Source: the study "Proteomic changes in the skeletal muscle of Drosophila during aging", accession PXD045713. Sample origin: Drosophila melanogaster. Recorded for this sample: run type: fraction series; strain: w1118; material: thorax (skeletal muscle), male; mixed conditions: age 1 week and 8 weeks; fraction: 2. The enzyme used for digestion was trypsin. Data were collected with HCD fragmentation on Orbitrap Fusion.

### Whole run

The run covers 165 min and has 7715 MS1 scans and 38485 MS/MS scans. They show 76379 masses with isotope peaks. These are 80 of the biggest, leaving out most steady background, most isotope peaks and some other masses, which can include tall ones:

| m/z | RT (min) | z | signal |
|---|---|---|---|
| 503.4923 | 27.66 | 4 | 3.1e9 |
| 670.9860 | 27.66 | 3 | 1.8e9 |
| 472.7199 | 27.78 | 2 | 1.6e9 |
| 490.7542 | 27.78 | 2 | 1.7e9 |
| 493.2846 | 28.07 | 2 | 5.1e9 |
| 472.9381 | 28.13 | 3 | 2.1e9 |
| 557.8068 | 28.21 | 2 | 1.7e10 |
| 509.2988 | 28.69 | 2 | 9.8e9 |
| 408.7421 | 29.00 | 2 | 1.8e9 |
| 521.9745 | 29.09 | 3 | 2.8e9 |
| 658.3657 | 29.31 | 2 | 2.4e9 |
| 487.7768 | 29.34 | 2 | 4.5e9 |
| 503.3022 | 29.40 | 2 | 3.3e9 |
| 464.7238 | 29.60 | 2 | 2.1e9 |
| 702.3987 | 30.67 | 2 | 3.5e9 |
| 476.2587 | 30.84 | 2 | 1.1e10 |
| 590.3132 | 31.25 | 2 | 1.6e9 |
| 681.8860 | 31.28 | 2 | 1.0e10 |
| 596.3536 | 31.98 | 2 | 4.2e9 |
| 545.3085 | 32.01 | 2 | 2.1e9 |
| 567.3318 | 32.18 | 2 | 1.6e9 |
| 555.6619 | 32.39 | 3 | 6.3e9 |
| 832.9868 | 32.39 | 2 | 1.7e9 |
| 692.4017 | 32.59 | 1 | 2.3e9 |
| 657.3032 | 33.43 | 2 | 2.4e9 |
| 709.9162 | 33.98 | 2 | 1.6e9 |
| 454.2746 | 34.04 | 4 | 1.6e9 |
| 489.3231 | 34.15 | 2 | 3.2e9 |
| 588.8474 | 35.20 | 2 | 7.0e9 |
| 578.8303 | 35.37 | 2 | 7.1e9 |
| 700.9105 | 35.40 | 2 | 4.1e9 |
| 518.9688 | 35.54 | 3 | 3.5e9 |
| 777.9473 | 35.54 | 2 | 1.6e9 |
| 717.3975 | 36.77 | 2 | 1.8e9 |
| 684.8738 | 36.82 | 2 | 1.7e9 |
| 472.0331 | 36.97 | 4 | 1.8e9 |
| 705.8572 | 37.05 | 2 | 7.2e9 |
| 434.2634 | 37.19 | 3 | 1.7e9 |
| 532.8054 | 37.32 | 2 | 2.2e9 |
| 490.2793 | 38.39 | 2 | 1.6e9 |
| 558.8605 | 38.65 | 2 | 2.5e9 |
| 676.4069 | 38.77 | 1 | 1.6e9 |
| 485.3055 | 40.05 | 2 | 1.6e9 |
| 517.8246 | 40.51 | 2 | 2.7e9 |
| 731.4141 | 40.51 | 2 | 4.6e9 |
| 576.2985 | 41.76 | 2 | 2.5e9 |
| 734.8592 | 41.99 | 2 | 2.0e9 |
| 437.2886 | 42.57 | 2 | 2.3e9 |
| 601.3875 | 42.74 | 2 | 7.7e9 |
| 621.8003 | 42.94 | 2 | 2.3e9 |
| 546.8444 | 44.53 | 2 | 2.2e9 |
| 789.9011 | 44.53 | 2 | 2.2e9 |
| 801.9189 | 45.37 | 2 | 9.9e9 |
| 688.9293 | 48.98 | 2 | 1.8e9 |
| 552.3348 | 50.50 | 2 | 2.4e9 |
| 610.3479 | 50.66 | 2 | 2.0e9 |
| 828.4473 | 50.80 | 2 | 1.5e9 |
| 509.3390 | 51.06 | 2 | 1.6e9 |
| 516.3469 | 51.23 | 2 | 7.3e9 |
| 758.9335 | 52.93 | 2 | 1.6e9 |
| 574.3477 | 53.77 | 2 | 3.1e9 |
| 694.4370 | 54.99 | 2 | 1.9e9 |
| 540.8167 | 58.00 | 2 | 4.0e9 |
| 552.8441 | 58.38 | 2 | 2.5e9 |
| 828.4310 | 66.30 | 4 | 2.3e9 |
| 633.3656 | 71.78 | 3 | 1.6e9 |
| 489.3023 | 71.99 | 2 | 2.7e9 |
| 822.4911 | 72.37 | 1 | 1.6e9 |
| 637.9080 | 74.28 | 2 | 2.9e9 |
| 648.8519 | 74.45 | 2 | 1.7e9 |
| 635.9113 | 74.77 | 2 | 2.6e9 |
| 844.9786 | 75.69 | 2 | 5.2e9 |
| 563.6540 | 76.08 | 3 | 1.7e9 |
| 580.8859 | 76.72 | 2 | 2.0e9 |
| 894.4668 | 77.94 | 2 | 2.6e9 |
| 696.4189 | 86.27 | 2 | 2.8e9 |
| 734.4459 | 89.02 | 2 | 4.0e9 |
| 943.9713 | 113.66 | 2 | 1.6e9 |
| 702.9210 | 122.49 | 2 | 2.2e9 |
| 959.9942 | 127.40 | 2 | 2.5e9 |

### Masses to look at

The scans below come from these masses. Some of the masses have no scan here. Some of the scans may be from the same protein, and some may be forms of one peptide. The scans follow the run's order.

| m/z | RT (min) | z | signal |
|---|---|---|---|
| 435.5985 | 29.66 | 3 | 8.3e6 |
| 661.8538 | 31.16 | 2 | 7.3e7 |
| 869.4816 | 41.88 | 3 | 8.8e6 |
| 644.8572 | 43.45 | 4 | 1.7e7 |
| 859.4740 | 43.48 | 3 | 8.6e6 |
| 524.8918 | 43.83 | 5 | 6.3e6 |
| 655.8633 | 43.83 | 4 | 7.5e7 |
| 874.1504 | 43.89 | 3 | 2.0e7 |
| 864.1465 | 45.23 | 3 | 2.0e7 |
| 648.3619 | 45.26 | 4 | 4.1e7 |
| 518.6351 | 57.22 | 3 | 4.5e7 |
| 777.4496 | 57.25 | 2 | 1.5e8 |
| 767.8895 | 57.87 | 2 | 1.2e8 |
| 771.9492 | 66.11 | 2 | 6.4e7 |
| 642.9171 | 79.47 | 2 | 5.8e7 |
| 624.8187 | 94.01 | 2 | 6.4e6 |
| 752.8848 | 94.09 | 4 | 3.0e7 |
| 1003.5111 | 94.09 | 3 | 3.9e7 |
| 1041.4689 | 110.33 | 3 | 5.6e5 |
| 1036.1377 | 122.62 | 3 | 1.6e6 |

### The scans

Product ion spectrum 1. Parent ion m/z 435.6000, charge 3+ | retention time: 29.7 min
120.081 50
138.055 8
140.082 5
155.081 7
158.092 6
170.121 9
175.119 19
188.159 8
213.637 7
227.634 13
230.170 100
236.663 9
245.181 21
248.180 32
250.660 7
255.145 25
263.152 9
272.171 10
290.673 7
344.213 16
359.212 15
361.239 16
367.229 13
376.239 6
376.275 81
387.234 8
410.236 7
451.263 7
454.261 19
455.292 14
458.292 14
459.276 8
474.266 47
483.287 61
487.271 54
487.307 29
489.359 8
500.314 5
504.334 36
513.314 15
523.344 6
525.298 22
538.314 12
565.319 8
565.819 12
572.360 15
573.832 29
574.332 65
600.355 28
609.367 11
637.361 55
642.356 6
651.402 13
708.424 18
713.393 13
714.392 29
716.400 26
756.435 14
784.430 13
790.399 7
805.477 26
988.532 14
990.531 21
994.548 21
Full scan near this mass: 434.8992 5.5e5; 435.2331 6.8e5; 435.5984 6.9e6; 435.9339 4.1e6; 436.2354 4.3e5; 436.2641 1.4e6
Assignments: 120.081 (imm. F) | 230.170 (tag ion) | 250.660 (b2++) | 290.673 (b3-NH3++) | 344.213 (b1+) | 376.275 (y1+) | 483.287 (b2-NH3+) | 487.307 (y2-NH3+) | 500.314 (b2+) | 504.334 (y2+) | 637.361 (b4-NH3+) | 651.402 (y3+) | 708.424 (y4+) | 784.430 (b5-NH3+) | 805.477 (y5+)
First choice: (+229.16)-NRPGFQK(+229.16)
Estimated confidence: confident, 99%

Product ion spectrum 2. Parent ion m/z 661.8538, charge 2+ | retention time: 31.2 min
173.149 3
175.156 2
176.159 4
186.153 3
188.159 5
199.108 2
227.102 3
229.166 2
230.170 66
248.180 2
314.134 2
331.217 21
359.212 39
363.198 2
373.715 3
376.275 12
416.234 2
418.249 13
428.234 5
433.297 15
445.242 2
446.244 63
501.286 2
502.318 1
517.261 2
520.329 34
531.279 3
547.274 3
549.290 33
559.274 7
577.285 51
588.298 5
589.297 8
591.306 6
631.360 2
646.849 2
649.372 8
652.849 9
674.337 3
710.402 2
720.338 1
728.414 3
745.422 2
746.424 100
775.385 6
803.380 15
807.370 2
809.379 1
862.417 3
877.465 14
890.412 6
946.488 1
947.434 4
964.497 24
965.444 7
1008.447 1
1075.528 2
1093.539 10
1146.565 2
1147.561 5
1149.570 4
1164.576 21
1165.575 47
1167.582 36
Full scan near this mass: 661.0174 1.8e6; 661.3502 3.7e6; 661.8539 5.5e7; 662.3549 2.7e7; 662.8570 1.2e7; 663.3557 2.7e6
Assignments: 199.108 (int(PE-CO)) | 227.102 (int(PE)) | 230.170 (tag ion) | 314.134 (int(PES)) | 331.217 (a1+) | 359.212 (b1+) | 373.715 (y5++) | 376.275 (y1+) | 418.249 (a2+) | 428.234 (b2-H2O+) | 433.297 (y2+) | 446.244 (b2+) | 502.318 (y3-H2O+) | 520.329 (y3+) | 549.290 (a3+) | 559.274 (b3-H2O+) | 577.285 (b3+) | 631.360 (y4-H2O+) | 649.372 (y4+) | 652.849 (precursor-H2O++) | 674.337 (b4+) | 728.414 (y5-H2O+) | 746.424 (y5+) | 775.385 (a5+) | 803.380 (b5+) | 862.417 (a6+) | 877.465 (y6+) | 890.412 (b6+) | 946.488 (y7-H2O+) | 947.434 (b7+) | 964.497 (y7+)
First choice: (+229.16)-ESMPESGK(+229.16)
Estimated confidence: confident, 99%

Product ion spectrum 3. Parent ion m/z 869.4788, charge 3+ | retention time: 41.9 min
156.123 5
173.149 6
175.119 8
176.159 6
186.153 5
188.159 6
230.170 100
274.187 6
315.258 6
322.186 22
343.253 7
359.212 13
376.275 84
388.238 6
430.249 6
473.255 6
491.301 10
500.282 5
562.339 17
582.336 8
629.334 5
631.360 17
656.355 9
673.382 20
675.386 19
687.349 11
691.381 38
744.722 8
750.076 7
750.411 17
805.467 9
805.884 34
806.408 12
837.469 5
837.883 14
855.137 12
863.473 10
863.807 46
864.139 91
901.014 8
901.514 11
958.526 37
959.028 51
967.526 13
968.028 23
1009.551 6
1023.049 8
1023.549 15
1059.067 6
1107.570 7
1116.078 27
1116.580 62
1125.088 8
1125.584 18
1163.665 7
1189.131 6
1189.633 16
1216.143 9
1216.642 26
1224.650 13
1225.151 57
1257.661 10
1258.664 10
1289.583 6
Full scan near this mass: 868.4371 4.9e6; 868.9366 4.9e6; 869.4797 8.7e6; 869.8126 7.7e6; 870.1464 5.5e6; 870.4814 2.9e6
Assignments: 230.170 (tag ion) | 359.212 (b1+) | 376.275 (y1+) | 430.249 (b2+) | 491.301 (y2+) | 562.339 (y3+) | 582.336 (y6++) | 629.334 (b10++) | 656.355 (b4-NH3+) | 673.382 (b4+) | 675.386 (y8++) | 691.381 (y4+) | 750.076 (y17+++) | 750.411 (y17+++ 13C) | 806.408 (y5+) | 863.473 (precursor-H2O+++) | 863.807 (precursor-NH3+++) | 864.139 (precursor-NH3+++ 13C) | 901.014 (b13++) | 901.514 (b13++ 13C) | 967.526 (y14++) | 968.028 (y14++ 13C) | 1023.049 (b15++) | 1023.549 (b15++ 13C) | 1107.570 (b17-NH3++) | 1116.078 (b17++) | 1116.580 (b17++ 13C) | 1163.665 (y6+) | 1257.661 (b10+) | 1258.664 (b10+ 13C)
First choice: (+229.16)-EASRPTSVAESVK(+229.16)DEADK(+229.16)
Estimated confidence: confident, 99%

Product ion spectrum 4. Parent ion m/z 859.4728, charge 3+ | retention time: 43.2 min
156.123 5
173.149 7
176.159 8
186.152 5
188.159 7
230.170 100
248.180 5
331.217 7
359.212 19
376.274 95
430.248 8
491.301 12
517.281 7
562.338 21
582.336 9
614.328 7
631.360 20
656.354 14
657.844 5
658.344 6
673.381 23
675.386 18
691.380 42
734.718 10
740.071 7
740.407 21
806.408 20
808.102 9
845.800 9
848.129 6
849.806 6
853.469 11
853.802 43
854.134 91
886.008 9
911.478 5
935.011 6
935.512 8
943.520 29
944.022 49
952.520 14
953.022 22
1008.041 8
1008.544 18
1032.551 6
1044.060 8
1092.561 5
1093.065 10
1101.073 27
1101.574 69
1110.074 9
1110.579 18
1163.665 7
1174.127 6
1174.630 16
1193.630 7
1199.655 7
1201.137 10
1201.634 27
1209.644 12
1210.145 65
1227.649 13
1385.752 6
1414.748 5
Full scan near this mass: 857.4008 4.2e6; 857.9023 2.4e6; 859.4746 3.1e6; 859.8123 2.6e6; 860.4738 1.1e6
Assignments: 230.170 (tag ion) | 331.217 (a1+) | 359.212 (b1+) | 376.274 (y1+) | 430.248 (b2+) | 491.301 (y2+) | 517.281 (b3+) | 562.338 (y3+) | 582.336 (y6++) | 614.328 (b10++) | 656.354 (b4-NH3+) | 657.844 (b11++) | 658.344 (b11++ 13C) | 673.381 (b4+) | 675.386 (y8++) | 691.380 (y4+) | 740.071 (y17+++) | 806.408 (y5+) | 853.469 (precursor-H2O+++) | 853.802 (precursor-NH3+++) | 854.134 (precursor-NH3+++ 13C) | 886.008 (b13++) | 911.478 (b7-NH3+) | 935.011 (b14-NH3++) | 935.512 (b14-NH3++ 13C) | 943.520 (b14++) | 944.022 (b14++ 13C) | 952.520 (y14++) | 953.022 (y14++ 13C) | 1008.041 (b15++) | 1008.544 (b15++ 13C) | 1092.561 (b17-NH3++) | 1093.065 (b17-NH3++ 13C) | 1101.073 (b17++) | 1101.574 (b17++ 13C) | 1163.665 (y6+) | 1199.655 (a10+) | 1209.644 (b10-H2O+) | 1227.649 (b10+)
First choice: (+229.16)-EASRPASVAESVK(+229.16)DEADK(+229.16)
Estimated confidence: confident, 99%

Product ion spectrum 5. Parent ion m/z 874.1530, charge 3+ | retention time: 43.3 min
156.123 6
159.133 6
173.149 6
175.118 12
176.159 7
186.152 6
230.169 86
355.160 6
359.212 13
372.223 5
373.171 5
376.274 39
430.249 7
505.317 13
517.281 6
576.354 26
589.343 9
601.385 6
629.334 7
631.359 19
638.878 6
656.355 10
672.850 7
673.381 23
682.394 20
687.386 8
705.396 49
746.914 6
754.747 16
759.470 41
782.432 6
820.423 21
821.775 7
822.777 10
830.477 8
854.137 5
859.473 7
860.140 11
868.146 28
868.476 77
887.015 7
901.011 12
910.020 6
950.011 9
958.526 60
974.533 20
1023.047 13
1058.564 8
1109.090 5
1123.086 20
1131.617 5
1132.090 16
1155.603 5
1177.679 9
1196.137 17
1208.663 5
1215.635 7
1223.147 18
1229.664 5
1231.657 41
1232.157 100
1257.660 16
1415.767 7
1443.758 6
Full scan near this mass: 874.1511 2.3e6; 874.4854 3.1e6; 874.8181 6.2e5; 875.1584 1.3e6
Assignments: 230.169 (tag ion) | 359.212 (b1+) | 376.274 (y1+) | 430.249 (b2+) | 505.317 (y2+) | 517.281 (b3+) | 576.354 (y3+) | 589.343 (y6++) | 629.334 (b10++) | 638.878 (y7++) | 656.355 (b4-NH3+) | 672.850 (b11++) | 673.381 (b4+) | 682.394 (y8++) | 687.386 (y4-H2O+) | 705.396 (y4+) | 746.914 (y9++) | 754.747 (y17+++) | 782.432 (y10++) | 820.423 (y5+) | 868.146 (precursor-H2O+++) | 868.476 (precursor-NH3+++) | 901.011 (b13++) | 950.011 (b14-NH3++) | 974.533 (y14++) | 1023.047 (b15++) | 1058.564 (b16++) | 1123.086 (b17++) | 1131.617 (y17++) | 1177.679 (y6+) | 1229.664 (a10+) | 1257.660 (b10+) | 1415.767 (a12+) | 1443.758 (b12+)
First choice: (+229.16)-EASRPTSVAESVK(+229.16)DEAEK(+229.16)
Estimated confidence: confident, 99%

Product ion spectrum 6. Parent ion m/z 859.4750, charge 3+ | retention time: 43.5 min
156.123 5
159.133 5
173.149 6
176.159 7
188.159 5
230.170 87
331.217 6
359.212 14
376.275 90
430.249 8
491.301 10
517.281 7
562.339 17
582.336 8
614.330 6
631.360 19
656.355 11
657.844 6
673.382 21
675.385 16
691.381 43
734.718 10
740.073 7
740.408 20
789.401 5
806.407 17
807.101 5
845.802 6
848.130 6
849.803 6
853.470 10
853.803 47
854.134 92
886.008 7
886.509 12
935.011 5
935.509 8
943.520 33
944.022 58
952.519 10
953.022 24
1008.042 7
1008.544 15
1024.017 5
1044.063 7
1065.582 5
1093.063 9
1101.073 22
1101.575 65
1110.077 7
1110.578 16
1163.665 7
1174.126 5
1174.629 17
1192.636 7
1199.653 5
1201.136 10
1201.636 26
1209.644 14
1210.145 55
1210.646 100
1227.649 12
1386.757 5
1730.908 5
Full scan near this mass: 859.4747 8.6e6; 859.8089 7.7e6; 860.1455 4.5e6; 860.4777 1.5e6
Same precursor as scan 4 and at about the same time. The peaks in common include scan 4's y3+, y4+, y5+, y6+, y6++, y8++, y14++ and y17+++.
Assignments: 230.170 (tag ion) | 331.217 (a1+) | 359.212 (b1+) | 376.275 (y1+) | 430.249 (b2+) | 491.301 (y2+) | 517.281 (b3+) | 562.339 (y3+) | 582.336 (y6++) | 614.330 (b10++) | 656.355 (b4-NH3+) | 657.844 (b11++) | 673.382 (b4+) | 675.385 (y8++) | 691.381 (y4+) | 740.073 (y17+++) | 806.407 (y5+) | 853.470 (precursor-H2O+++) | 853.803 (precursor-NH3+++) | 854.134 (precursor-NH3+++ 13C) | 886.008 (b13++) | 886.509 (b13++ 13C) | 935.011 (b14-NH3++) | 935.509 (b14-NH3++ 13C) | 943.520 (b14++) | 944.022 (b14++ 13C) | 952.519 (y14++) | 1008.042 (b15++) | 1008.544 (b15++ 13C) | 1065.582 (y16-NH3++) | 1101.073 (b17++) | 1163.665 (y6+) | 1199.653 (a10+) | 1209.644 (b10-H2O+) | 1227.649 (b10+)
First choice: (+229.16)-EASRPASVAESVK(+229.16)DEADK(+229.16)
Estimated confidence: confident, 99%

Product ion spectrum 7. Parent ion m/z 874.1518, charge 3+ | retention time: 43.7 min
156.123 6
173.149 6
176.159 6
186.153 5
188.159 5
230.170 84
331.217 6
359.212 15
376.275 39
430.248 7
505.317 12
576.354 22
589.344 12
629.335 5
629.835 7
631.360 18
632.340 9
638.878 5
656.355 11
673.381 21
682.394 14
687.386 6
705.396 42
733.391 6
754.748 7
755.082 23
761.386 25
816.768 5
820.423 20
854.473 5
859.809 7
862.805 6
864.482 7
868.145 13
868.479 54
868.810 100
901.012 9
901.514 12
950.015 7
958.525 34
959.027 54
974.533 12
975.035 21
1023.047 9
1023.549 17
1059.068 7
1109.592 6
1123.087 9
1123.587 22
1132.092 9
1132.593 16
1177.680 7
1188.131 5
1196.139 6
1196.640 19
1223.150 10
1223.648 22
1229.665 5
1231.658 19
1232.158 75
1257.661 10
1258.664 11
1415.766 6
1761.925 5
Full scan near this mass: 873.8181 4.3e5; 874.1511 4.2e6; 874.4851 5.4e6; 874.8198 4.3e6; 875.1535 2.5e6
The same precursor as scan 5 and at about the same time. Recurring here: scan 5's y4+, y5+, y6+, y6++, y7++, y8++, y14++ and y17+++.
Assignments: 230.170 (tag ion) | 331.217 (a1+) | 359.212 (b1+) | 376.275 (y1+) | 430.248 (b2+) | 505.317 (y2+) | 576.354 (y3+) | 589.344 (y6++) | 629.335 (b10++) | 629.835 (b10++ 13C) | 638.878 (y7++) | 656.355 (b4-NH3+) | 673.381 (b4+) | 682.394 (y8++) | 687.386 (y4-H2O+) | 705.396 (y4+) | 754.748 (y17+++) | 820.423 (y5+) | 868.145 (precursor-H2O+++) | 868.479 (precursor-NH3+++) | 868.810 (precursor-NH3+++ 13C) | 901.012 (b13++) | 901.514 (b13++ 13C) | 950.015 (b14-NH3++) | 974.533 (y14++) | 975.035 (y14++ 13C) | 1023.047 (b15++) | 1023.549 (b15++ 13C) | 1123.087 (b17++) | 1123.587 (b17++ 13C) | 1177.680 (y6+) | 1229.665 (a10+) | 1257.661 (b10+) | 1258.664 (b10+ 13C)
First choice: (+229.16)-EASRPTSVAESVK(+229.16)DEAEK(+229.16)
Estimated confidence: confident, 99%

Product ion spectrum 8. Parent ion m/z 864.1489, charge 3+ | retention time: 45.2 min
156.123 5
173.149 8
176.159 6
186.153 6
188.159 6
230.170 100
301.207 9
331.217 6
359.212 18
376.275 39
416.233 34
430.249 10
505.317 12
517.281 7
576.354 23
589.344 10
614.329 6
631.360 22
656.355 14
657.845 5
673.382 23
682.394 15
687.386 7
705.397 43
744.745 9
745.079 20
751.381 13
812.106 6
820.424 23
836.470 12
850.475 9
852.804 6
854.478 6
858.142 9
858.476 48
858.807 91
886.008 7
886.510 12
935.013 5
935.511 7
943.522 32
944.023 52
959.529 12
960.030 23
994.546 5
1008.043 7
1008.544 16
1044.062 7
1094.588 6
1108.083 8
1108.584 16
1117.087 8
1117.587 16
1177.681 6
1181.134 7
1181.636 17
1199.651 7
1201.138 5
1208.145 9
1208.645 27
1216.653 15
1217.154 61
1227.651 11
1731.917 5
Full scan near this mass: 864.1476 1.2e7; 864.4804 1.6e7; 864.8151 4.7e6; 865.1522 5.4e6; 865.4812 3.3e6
Assignments: 230.170 (tag ion) | 331.217 (a1+) | 359.212 (b1+) | 376.275 (y1+) | 430.249 (b2+) | 505.317 (y2+) | 517.281 (b3+) | 576.354 (y3+) | 589.344 (y6++) | 614.329 (b10++) | 656.355 (b4-NH3+) | 657.845 (b11++) | 673.382 (b4+) | 682.394 (y8++) | 687.386 (y4-H2O+) | 705.397 (y4+) | 744.745 (y17+++) | 745.079 (y17+++ 13C) | 820.424 (y5+) | 858.142 (precursor-H2O+++) | 858.476 (precursor-NH3+++) | 858.807 (precursor-NH3+++ 13C) | 886.008 (b13++) | 886.510 (b13++ 13C) | 935.013 (b14-NH3++) | 935.511 (b14-NH3++ 13C) | 943.522 (b14++) | 944.023 (b14++ 13C) | 959.529 (y14++) | 960.030 (y14++ 13C) | 1008.043 (b15++) | 1008.544 (b15++ 13C) | 1108.083 (b17++) | 1108.584 (b17++ 13C) | 1177.681 (y6+) | 1199.651 (a10+) | 1227.651 (b10+)
First choice: (+229.16)-EASRPASVAESVK(+229.16)DEAEK(+229.16)
Estimated confidence: confident, 99%

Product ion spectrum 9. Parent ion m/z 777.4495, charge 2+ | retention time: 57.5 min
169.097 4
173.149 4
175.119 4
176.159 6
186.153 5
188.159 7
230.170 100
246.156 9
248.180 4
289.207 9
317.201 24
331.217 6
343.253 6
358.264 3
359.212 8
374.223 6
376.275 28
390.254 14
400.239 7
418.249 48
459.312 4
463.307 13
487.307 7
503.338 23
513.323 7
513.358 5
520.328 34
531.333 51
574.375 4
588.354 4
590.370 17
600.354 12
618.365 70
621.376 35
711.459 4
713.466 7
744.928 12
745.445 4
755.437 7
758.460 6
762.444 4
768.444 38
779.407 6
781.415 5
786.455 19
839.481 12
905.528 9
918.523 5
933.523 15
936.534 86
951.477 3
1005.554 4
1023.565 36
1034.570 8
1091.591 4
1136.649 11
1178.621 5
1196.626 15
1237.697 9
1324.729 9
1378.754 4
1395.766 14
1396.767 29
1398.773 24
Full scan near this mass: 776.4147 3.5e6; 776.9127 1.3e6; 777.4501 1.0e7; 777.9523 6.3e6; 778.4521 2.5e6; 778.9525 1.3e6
Assignments: 169.097 (int(PA)) | 230.170 (tag ion) | 289.207 (a1+) | 317.201 (b1+) | 358.264 (y1-H2O+) | 376.275 (y1+) | 390.254 (a2+) | 400.239 (b2-H2O+) | 418.249 (b2+) | 463.307 (y2+) | 503.338 (a3+) | 513.323 (b3-H2O+) | 520.328 (y3+) | 531.333 (b3+) | 590.370 (a4+) | 600.354 (b4-H2O+) | 618.365 (b4+) | 621.376 (y4+) | 758.460 (a6+) | 768.444 (y5+) | 786.455 (b6+) | 839.481 (y6+) | 905.528 (a7+) | 918.523 (y7-H2O+) | 933.523 (b7+) | 936.534 (y7+) | 1005.554 (y8-H2O+) | 1023.565 (y8+) | 1034.570 (b8+) | 1091.591 (b9+) | 1136.649 (y9+) | 1178.621 (b10+) | 1237.697 (y10+)
First choice: (+229.16)-STLSPAFTGSK(+229.16)
Estimated confidence: confident, 99%

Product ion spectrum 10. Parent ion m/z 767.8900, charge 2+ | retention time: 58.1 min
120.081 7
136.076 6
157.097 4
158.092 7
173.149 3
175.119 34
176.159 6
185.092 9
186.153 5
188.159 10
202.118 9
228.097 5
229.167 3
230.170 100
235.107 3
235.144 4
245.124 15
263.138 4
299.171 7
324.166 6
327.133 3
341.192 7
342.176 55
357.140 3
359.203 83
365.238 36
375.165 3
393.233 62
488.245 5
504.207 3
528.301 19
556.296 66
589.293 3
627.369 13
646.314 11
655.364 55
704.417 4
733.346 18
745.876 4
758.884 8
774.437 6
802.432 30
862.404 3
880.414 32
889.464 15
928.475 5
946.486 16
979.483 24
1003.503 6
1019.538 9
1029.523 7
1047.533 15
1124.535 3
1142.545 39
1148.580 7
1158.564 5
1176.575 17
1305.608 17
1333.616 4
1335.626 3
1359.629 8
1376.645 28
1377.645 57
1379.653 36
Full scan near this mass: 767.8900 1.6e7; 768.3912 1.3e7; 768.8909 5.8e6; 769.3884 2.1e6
Assignments: 120.081 (imm. F) | 136.076 (imm. Y) | 157.097 (int(PS-CO)) | 158.092 (y1-NH3+) | 175.119 (y1+) | 185.092 (int(PS)) | 230.170 (tag ion) | 235.107 (int(FS)) | 235.144 (int(YV-CO)) | 245.124 (y2-NH3+) | 263.138 (int(YV)) | 341.192 (y3-H2O+) | 342.176 (y3-NH3+) | 359.203 (y3+) | 365.238 (a1+) | 393.233 (b1+) | 488.245 (y4+) | 528.301 (a2+) | 556.296 (b2+) | 589.293 (y5+) | 627.369 (a3+) | 646.314 (y6+) | 655.364 (b3+) | 733.346 (y7+) | 758.884 (precursor-H2O++) | 774.437 (a4+) | 802.432 (b4+) | 862.404 (y8-H2O+) | 880.414 (y8+) | 889.464 (b5+) | 928.475 (b6-H2O+) | 946.486 (b6+) | 979.483 (y9+) | 1019.538 (a7+) | 1029.523 (b7-H2O+) | 1047.533 (b7+) | 1124.535 (y10-H2O+) | 1142.545 (y10+) | 1148.580 (a8+) | 1158.564 (b8-H2O+) | 1176.575 (b8+)
First choice: (+229.16)-YYVFSGTEPSR
Estimated confidence: confident, 99%

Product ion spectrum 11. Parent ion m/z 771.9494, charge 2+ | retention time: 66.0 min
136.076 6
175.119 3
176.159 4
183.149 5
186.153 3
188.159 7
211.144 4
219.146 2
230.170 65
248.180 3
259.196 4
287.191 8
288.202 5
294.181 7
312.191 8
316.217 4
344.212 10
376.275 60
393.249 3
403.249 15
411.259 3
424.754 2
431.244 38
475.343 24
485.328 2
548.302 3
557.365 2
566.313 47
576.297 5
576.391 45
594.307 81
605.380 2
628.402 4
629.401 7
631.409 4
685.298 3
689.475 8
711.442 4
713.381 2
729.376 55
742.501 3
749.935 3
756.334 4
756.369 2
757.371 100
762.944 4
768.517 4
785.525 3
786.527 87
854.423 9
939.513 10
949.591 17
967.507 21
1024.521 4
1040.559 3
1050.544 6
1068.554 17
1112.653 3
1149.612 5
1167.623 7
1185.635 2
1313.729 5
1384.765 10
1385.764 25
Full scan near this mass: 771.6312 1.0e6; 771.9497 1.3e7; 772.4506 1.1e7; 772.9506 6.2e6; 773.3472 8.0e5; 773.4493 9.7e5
Assignments: 136.076 (imm. Y) | 183.149 (int(PI-CO)) | 211.144 (int(PI)) | 230.170 (tag ion) | 259.196 (a1+) | 287.191 (b1+) | 294.181 (int(PIT-H2O)) | 312.191 (int(PIT)) | 316.217 (a2+) | 344.212 (b2+) | 376.275 (y1+) | 403.249 (a3+) | 411.259 (int(PITV)) | 431.244 (b3+) | 475.343 (y2+) | 566.313 (a4+) | 576.297 (b4-H2O+) | 576.391 (y3+) | 594.307 (b4+) | 689.475 (y4+) | 729.376 (a5+) | 757.371 (b5+) | 762.944 (precursor-H2O++) | 768.517 (y5-H2O+) | 786.527 (y5+) | 854.423 (b6+) | 939.513 (a7+) | 949.591 (y6+) | 967.507 (b7+) | 1040.559 (a8+) | 1050.544 (b8-H2O+) | 1068.554 (b8+) | 1112.653 (y7+) | 1149.612 (b9-H2O+) | 1167.623 (b9+)
First choice: (+229.16)-GGSYYPITVK(+229.16)
Estimated confidence: confident, 99%

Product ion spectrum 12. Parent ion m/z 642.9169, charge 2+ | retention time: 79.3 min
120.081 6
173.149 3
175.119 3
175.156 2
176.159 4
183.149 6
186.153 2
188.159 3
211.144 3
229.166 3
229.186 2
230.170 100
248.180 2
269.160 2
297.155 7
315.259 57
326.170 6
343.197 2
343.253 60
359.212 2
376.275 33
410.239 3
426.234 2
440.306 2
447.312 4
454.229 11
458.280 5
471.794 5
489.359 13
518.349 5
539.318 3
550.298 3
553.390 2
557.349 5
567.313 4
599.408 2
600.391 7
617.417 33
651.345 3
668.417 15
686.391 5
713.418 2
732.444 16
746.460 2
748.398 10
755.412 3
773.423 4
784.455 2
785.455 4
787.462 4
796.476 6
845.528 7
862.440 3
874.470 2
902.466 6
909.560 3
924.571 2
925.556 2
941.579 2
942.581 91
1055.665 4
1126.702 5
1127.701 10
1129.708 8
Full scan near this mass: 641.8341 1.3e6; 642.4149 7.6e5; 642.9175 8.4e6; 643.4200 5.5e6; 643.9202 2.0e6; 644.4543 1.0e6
Assignments: 183.149 (int(PL-CO)) | 211.144 (int(PL)) | 230.170 (tag ion) | 315.259 (a1+) | 326.170 (int(PLD)) | 343.253 (b1+) | 376.275 (y1+) | 440.306 (b2+) | 454.229 (int(PLDQ)) | 471.794 (y6++) | 489.359 (y2+) | 553.390 (b3+) | 567.313 (int(PLDQI)) | 599.408 (y3-H2O+) | 600.391 (y3-NH3+) | 617.417 (y3+) | 668.417 (b4+) | 732.444 (y4+) | 796.476 (b5+) | 845.528 (y5+) | 909.560 (b6+) | 924.571 (y6-H2O+) | 925.556 (y6-NH3+) | 942.581 (y6+)
First choice: (+229.16)-IPLDQIK(+229.16)
Estimated confidence: confident, 99%

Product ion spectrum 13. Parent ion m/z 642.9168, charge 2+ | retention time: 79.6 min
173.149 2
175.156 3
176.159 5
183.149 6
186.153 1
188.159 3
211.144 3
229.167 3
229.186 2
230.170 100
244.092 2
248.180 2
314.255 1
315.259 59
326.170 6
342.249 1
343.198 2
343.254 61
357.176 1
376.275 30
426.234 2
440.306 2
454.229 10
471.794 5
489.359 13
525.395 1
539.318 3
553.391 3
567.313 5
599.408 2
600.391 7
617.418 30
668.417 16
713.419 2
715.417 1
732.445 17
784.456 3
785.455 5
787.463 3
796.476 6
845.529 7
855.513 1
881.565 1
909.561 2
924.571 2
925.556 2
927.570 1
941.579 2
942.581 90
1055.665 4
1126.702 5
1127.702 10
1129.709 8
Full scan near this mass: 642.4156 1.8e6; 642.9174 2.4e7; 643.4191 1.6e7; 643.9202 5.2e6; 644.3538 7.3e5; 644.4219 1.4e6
Same precursor as scan 12 and at about the same time. The peaks in common include that scan's b6+, y1+, y2+, y3+, y4+, y5+, y6+ and y6++.
Assignments: 183.149 (int(PL-CO)) | 211.144 (int(PL)) | 230.170 (tag ion) | 244.092 (int(DQ)) | 315.259 (a1+) | 326.170 (int(PLD)) | 343.254 (b1+) | 357.176 (int(LDQ)) | 376.275 (y1+) | 440.306 (b2+) | 454.229 (int(PLDQ)) | 471.794 (y6++) | 489.359 (y2+) | 525.395 (a3+) | 553.391 (b3+) | 567.313 (int(PLDQI)) | 599.408 (y3-H2O+) | 600.391 (y3-NH3+) | 617.418 (y3+) | 668.417 (b4+) | 715.417 (y4-NH3+) | 732.445 (y4+) | 796.476 (b5+) | 845.529 (y5+) | 881.565 (a6+) | 909.561 (b6+) | 924.571 (y6-H2O+) | 925.556 (y6-NH3+) | 942.581 (y6+)
First choice: (+229.16)-IPLDQIK(+229.16)
Estimated confidence: confident, 99%

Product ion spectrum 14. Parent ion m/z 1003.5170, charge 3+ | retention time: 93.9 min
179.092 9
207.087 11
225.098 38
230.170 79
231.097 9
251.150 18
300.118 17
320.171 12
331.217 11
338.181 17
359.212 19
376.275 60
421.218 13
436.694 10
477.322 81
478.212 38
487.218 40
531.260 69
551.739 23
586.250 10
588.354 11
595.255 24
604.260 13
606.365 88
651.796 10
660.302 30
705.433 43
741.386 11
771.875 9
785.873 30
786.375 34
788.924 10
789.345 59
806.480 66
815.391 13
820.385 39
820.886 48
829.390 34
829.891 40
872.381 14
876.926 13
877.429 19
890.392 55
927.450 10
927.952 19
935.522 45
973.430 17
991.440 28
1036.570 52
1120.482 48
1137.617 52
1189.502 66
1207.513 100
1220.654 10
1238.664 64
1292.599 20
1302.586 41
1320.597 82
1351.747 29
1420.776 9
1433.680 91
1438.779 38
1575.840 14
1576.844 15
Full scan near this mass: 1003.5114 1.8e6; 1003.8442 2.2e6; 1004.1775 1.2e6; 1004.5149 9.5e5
Assignments: 207.087 (int(HS-H2O)) | 225.098 (int(HS)) | 230.170 (tag ion) | 231.097 (int(ET)) | 251.150 (int(LH)) | 320.171 (int(LHS-H2O)) | 331.217 (a1+) | 338.181 (int(LHS)) | 359.212 (b1+) | 376.275 (y1+) | 477.322 (y2+) | 531.260 (b3+) | 588.354 (y3-H2O+) | 606.365 (y3+) | 660.302 (b4+) | 705.433 (y4+) | 785.873 (b12++) | 786.375 (b12++ 13C) | 789.345 (b5+) | 806.480 (y5+) | 820.385 (b13-H2O++) | 820.886 (b13-H2O++ 13C) | 829.390 (b13++) | 829.891 (b13++ 13C) | 872.381 (b6-H2O+) | 876.926 (b14-H2O++) | 877.429 (b14-H2O++ 13C) | 890.392 (b6+) | 927.450 (b15-H2O++) | 927.952 (b15-H2O++ 13C) | 935.522 (y6+) | 973.430 (b7-H2O+) | 991.440 (b7+) | 1036.570 (y7+) | 1120.482 (b8+) | 1137.617 (y8+) | 1189.502 (b9-H2O+) | 1207.513 (b9+) | 1220.654 (y9-H2O+) | 1238.664 (y9+) | 1292.599 (a10+) | 1302.586 (b10-H2O+) | 1320.597 (b10+) | 1351.747 (y10+) | 1420.776 (y11-H2O+) | 1433.680 (b11+) | 1438.779 (y11+) | 1575.840 (y12+) | 1576.844 (y12+ 13C)
First choice: (+229.16)-EGDEETTESLLHSLTTTETVETK(+229.16)
Estimated confidence: fairly confident, 90%

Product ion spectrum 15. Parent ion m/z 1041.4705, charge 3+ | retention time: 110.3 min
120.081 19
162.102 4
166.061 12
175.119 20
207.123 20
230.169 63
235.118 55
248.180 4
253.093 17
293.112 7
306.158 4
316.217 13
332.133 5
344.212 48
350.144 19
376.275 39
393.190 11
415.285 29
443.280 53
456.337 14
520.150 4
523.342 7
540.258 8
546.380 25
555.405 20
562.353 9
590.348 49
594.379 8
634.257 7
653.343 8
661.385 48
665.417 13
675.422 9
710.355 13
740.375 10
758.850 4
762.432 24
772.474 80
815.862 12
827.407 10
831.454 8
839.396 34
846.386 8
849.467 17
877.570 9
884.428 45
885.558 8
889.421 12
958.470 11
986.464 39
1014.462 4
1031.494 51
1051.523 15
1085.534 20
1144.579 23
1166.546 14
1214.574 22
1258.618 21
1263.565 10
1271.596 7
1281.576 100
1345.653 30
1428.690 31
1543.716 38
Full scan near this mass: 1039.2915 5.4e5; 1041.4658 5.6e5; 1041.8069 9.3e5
Assignments: 120.081 (imm. F) | 175.119 (y1+) | 207.123 (int(PH-CO)) | 230.169 (tag ion) | 235.118 (int(PH)) | 253.093 (int(HD)) | 306.158 (y2+) | 316.217 (a1+) | 344.212 (b1+) | 350.144 (int(DPH)) | 393.190 (y3+) | 415.285 (a2+) | 443.280 (b2+) | 540.258 (y4+) | 562.353 (a3+) | 590.348 (b3+) | 653.343 (y5+) | 661.385 (b4+) | 740.375 (y6+) | 762.432 (b5+) | 815.862 (b13++) | 827.407 (y7+) | 831.454 (b6-H2O+) | 849.467 (b6+) | 884.428 (y8+) | 1014.462 (y9-NH3+) | 1031.494 (y9+) | 1051.523 (b8+) | 1144.579 (y10+) | 1166.546 (b9+) | 1258.618 (y11+) | 1263.565 (b10-H2O+) | 1281.576 (b10+) | 1345.653 (y12+) | 1428.690 (y13-CH4SO+) | 1543.716 (y14-CH4SO+)
First choice: (+229.16)-NVFATSSDDDPHDM(+15.99)SNLFGSSLFSMR
Estimated confidence: confident, 99%

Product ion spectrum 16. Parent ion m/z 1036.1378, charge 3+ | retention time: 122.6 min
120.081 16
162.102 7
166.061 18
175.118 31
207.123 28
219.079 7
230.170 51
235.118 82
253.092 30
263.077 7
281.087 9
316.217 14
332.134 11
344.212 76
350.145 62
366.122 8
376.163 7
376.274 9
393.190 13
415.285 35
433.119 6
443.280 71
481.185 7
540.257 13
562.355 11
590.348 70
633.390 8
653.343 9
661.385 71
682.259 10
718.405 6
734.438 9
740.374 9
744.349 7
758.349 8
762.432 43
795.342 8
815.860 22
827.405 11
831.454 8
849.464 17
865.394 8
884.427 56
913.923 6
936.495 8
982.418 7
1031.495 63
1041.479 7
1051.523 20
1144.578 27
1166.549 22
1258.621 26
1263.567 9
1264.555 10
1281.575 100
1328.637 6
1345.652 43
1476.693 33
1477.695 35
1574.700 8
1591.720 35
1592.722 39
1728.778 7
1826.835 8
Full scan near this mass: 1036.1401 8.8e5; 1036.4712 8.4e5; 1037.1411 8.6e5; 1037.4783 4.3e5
Against scan 15, the neutral mass is about 16.00 Da lighter. The peaks in common include that scan's y5+, y6+, y7+, y8+, y9+, y10+, y11+ and y12+.
Assignments: 120.081 (imm. F) | 175.118 (y1+) | 207.123 (int(PH-CO)) | 219.079 (int(MS)) | 230.170 (tag ion) | 235.118 (int(PH)) | 253.092 (int(HD)) | 316.217 (a1+) | 344.212 (b1+) | 350.145 (int(DPH)) | 376.163 (y3-NH3+) | 393.190 (y3+) | 415.285 (a2+) | 433.119 (int(SDDD)) | 443.280 (b2+) | 481.185 (int(PHDM)) | 540.257 (y4+) | 562.355 (a3+) | 590.348 (b3+) | 633.390 (a4+) | 653.343 (y5+) | 661.385 (b4+) | 682.259 (int(PHDMSN)) | 734.438 (a5+) | 740.374 (y6+) | 758.349 (b12++) | 762.432 (b5+) | 815.860 (b13++) | 827.405 (y7+) | 831.454 (b6-H2O+) | 849.464 (b6+) | 884.427 (y8+) | 936.495 (b7+) | 1031.495 (y9+) | 1051.523 (b8+) | 1144.578 (y10+) | 1166.549 (b9+) | 1258.621 (y11+) | 1263.567 (b10-H2O+) | 1264.555 (b10-NH3+) | 1281.575 (b10+) | 1328.637 (y12-NH3+) | 1345.652 (y12+) | 1476.693 (y13+) | 1477.695 (y13+ 13C) | 1574.700 (y14-NH3+) | 1591.720 (y14+) | 1592.722 (y14+ 13C) | 1728.778 (y15+)
First choice: (+229.16)-NVFATSSDDDPHDMSNLFGSSLFSMR
Estimated confidence: confident, 99%

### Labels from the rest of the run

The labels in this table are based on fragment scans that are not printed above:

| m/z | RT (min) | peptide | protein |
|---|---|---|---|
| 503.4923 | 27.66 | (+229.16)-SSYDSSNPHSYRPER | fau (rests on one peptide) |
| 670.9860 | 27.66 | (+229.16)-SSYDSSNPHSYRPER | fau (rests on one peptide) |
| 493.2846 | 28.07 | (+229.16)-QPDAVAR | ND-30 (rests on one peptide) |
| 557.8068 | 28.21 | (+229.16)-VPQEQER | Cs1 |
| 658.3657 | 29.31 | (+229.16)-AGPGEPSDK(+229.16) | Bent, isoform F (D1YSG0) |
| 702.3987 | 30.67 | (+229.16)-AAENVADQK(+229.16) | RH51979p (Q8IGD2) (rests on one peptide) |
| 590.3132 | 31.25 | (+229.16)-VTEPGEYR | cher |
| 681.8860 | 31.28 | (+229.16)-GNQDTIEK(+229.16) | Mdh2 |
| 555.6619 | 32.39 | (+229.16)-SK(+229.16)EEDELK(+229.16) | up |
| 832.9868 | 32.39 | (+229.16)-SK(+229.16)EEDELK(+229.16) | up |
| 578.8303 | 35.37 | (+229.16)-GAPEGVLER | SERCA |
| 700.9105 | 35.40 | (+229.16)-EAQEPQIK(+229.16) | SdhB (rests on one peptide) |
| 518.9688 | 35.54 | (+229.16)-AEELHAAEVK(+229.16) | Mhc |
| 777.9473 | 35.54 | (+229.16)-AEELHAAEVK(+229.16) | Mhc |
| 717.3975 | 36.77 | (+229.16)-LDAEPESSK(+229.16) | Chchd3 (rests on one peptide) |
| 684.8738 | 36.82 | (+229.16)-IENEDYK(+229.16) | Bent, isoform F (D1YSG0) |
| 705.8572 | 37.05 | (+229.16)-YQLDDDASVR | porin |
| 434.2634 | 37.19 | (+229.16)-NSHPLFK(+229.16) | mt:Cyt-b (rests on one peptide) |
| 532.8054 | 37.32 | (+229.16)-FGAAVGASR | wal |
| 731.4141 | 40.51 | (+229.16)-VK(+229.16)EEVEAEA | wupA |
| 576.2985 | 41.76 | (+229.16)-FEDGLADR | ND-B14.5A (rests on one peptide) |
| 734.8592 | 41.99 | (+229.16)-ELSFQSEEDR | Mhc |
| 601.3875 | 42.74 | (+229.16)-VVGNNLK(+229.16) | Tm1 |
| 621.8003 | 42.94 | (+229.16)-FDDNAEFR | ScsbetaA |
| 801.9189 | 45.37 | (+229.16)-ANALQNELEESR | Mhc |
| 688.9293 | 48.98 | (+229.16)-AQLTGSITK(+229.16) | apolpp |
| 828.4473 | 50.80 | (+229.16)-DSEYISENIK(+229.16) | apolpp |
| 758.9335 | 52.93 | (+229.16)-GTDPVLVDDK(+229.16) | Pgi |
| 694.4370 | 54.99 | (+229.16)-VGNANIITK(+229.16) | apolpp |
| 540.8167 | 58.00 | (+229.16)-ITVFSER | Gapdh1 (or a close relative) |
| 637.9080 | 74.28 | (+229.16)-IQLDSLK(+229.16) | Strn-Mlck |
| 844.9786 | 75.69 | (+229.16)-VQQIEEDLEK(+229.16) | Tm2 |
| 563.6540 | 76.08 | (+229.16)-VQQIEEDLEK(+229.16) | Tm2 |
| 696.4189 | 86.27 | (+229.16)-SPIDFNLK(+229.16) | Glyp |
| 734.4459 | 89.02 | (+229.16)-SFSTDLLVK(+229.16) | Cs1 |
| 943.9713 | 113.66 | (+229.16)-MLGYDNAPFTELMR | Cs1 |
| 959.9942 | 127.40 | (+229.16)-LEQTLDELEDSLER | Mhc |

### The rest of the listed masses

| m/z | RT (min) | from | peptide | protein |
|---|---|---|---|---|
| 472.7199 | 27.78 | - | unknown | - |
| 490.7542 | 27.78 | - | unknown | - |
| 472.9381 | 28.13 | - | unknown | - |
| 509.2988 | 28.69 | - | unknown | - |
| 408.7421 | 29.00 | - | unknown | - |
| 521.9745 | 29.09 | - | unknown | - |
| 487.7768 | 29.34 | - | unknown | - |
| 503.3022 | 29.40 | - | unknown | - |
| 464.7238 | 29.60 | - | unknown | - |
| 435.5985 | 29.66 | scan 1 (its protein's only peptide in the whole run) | (+229.16)-NRPGFQK(+229.16) | Fer2LCH (rests on one peptide) |
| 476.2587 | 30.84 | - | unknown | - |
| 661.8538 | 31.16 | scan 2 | (+229.16)-ESMPESGK(+229.16) | futsch |
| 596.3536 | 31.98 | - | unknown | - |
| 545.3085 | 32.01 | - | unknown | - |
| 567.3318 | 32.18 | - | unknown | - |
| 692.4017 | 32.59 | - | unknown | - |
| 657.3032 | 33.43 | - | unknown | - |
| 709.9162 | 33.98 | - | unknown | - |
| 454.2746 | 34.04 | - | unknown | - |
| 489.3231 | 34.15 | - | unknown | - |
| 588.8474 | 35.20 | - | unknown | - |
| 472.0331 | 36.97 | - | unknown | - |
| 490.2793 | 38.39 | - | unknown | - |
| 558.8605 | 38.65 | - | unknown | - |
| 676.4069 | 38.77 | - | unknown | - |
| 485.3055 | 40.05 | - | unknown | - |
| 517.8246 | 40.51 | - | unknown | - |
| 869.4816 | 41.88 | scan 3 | (+229.16)-EASRPTSVAESVK(+229.16)DEADK(+229.16) | futsch |
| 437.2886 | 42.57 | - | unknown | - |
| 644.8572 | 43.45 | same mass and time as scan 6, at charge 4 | (+229.16)-EASRPASVAESVK(+229.16)DEADK(+229.16) | futsch |
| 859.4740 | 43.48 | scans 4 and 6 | (+229.16)-EASRPASVAESVK(+229.16)DEADK(+229.16) | futsch |
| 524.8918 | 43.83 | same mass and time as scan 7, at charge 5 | (+229.16)-EASRPTSVAESVK(+229.16)DEAEK(+229.16) | futsch |
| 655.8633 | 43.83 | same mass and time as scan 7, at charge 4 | (+229.16)-EASRPTSVAESVK(+229.16)DEAEK(+229.16) | futsch |
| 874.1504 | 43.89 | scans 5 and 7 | (+229.16)-EASRPTSVAESVK(+229.16)DEAEK(+229.16) | futsch |
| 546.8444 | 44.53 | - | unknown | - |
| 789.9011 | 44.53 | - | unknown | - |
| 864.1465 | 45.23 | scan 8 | (+229.16)-EASRPASVAESVK(+229.16)DEAEK(+229.16) | futsch |
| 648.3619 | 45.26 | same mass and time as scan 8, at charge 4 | (+229.16)-EASRPASVAESVK(+229.16)DEAEK(+229.16) | futsch |
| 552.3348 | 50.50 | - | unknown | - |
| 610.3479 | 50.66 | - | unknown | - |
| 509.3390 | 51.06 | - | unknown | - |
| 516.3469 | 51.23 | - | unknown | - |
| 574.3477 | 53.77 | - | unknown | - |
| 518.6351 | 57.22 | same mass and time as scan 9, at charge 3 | (+229.16)-STLSPAFTGSK(+229.16) | Cyp9f2 |
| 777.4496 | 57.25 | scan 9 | (+229.16)-STLSPAFTGSK(+229.16) | Cyp9f2 |
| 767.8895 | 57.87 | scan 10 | (+229.16)-YYVFSGTEPSR | futsch |
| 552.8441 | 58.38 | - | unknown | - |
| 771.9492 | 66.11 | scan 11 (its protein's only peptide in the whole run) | (+229.16)-GGSYYPITVK(+229.16) | Mccc2 (rests on one peptide) |
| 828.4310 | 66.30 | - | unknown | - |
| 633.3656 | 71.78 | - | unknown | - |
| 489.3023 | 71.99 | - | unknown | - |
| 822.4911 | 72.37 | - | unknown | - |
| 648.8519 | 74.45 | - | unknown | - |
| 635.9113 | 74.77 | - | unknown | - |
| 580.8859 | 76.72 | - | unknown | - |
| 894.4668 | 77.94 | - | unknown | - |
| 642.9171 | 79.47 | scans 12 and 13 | (+229.16)-IPLDQIK(+229.16) | futsch |
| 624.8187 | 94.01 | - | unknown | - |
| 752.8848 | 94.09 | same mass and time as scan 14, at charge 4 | (+229.16)-EGDEETTESLLHSLTTTETVETK(+229.16) | futsch |
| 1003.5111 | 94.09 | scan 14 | (+229.16)-EGDEETTESLLHSLTTTETVETK(+229.16) | futsch |
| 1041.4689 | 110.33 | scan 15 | (+229.16)-NVFATSSDDDPHDM(+15.99)SNLFGSSLFSMR | Cyp9f2 |
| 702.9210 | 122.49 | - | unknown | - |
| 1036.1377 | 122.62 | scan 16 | (+229.16)-NVFATSSDDDPHDMSNLFGSSLFSMR | Cyp9f2 |

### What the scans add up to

- Scans 2, 3, 4, 5, 6, 7, 8, 10, 12, 13 and 14: 8 peptides of Microtubule-associated protein futsch (futsch, Q9W596). These scans cover residues 1204-1210, 2031-2048, 2364-2381, 3548-3565, 3918-3935, 4054-4061, 4510-4532 and 5411-5421 of its 5495 residues.
- Scans 9, 15 and 16: 2 peptides of Probable cytochrome P450 9f2 (Cyp9f2, Q9VG82). These scans cover residues 105-130 and 139-149 of its 516 residues.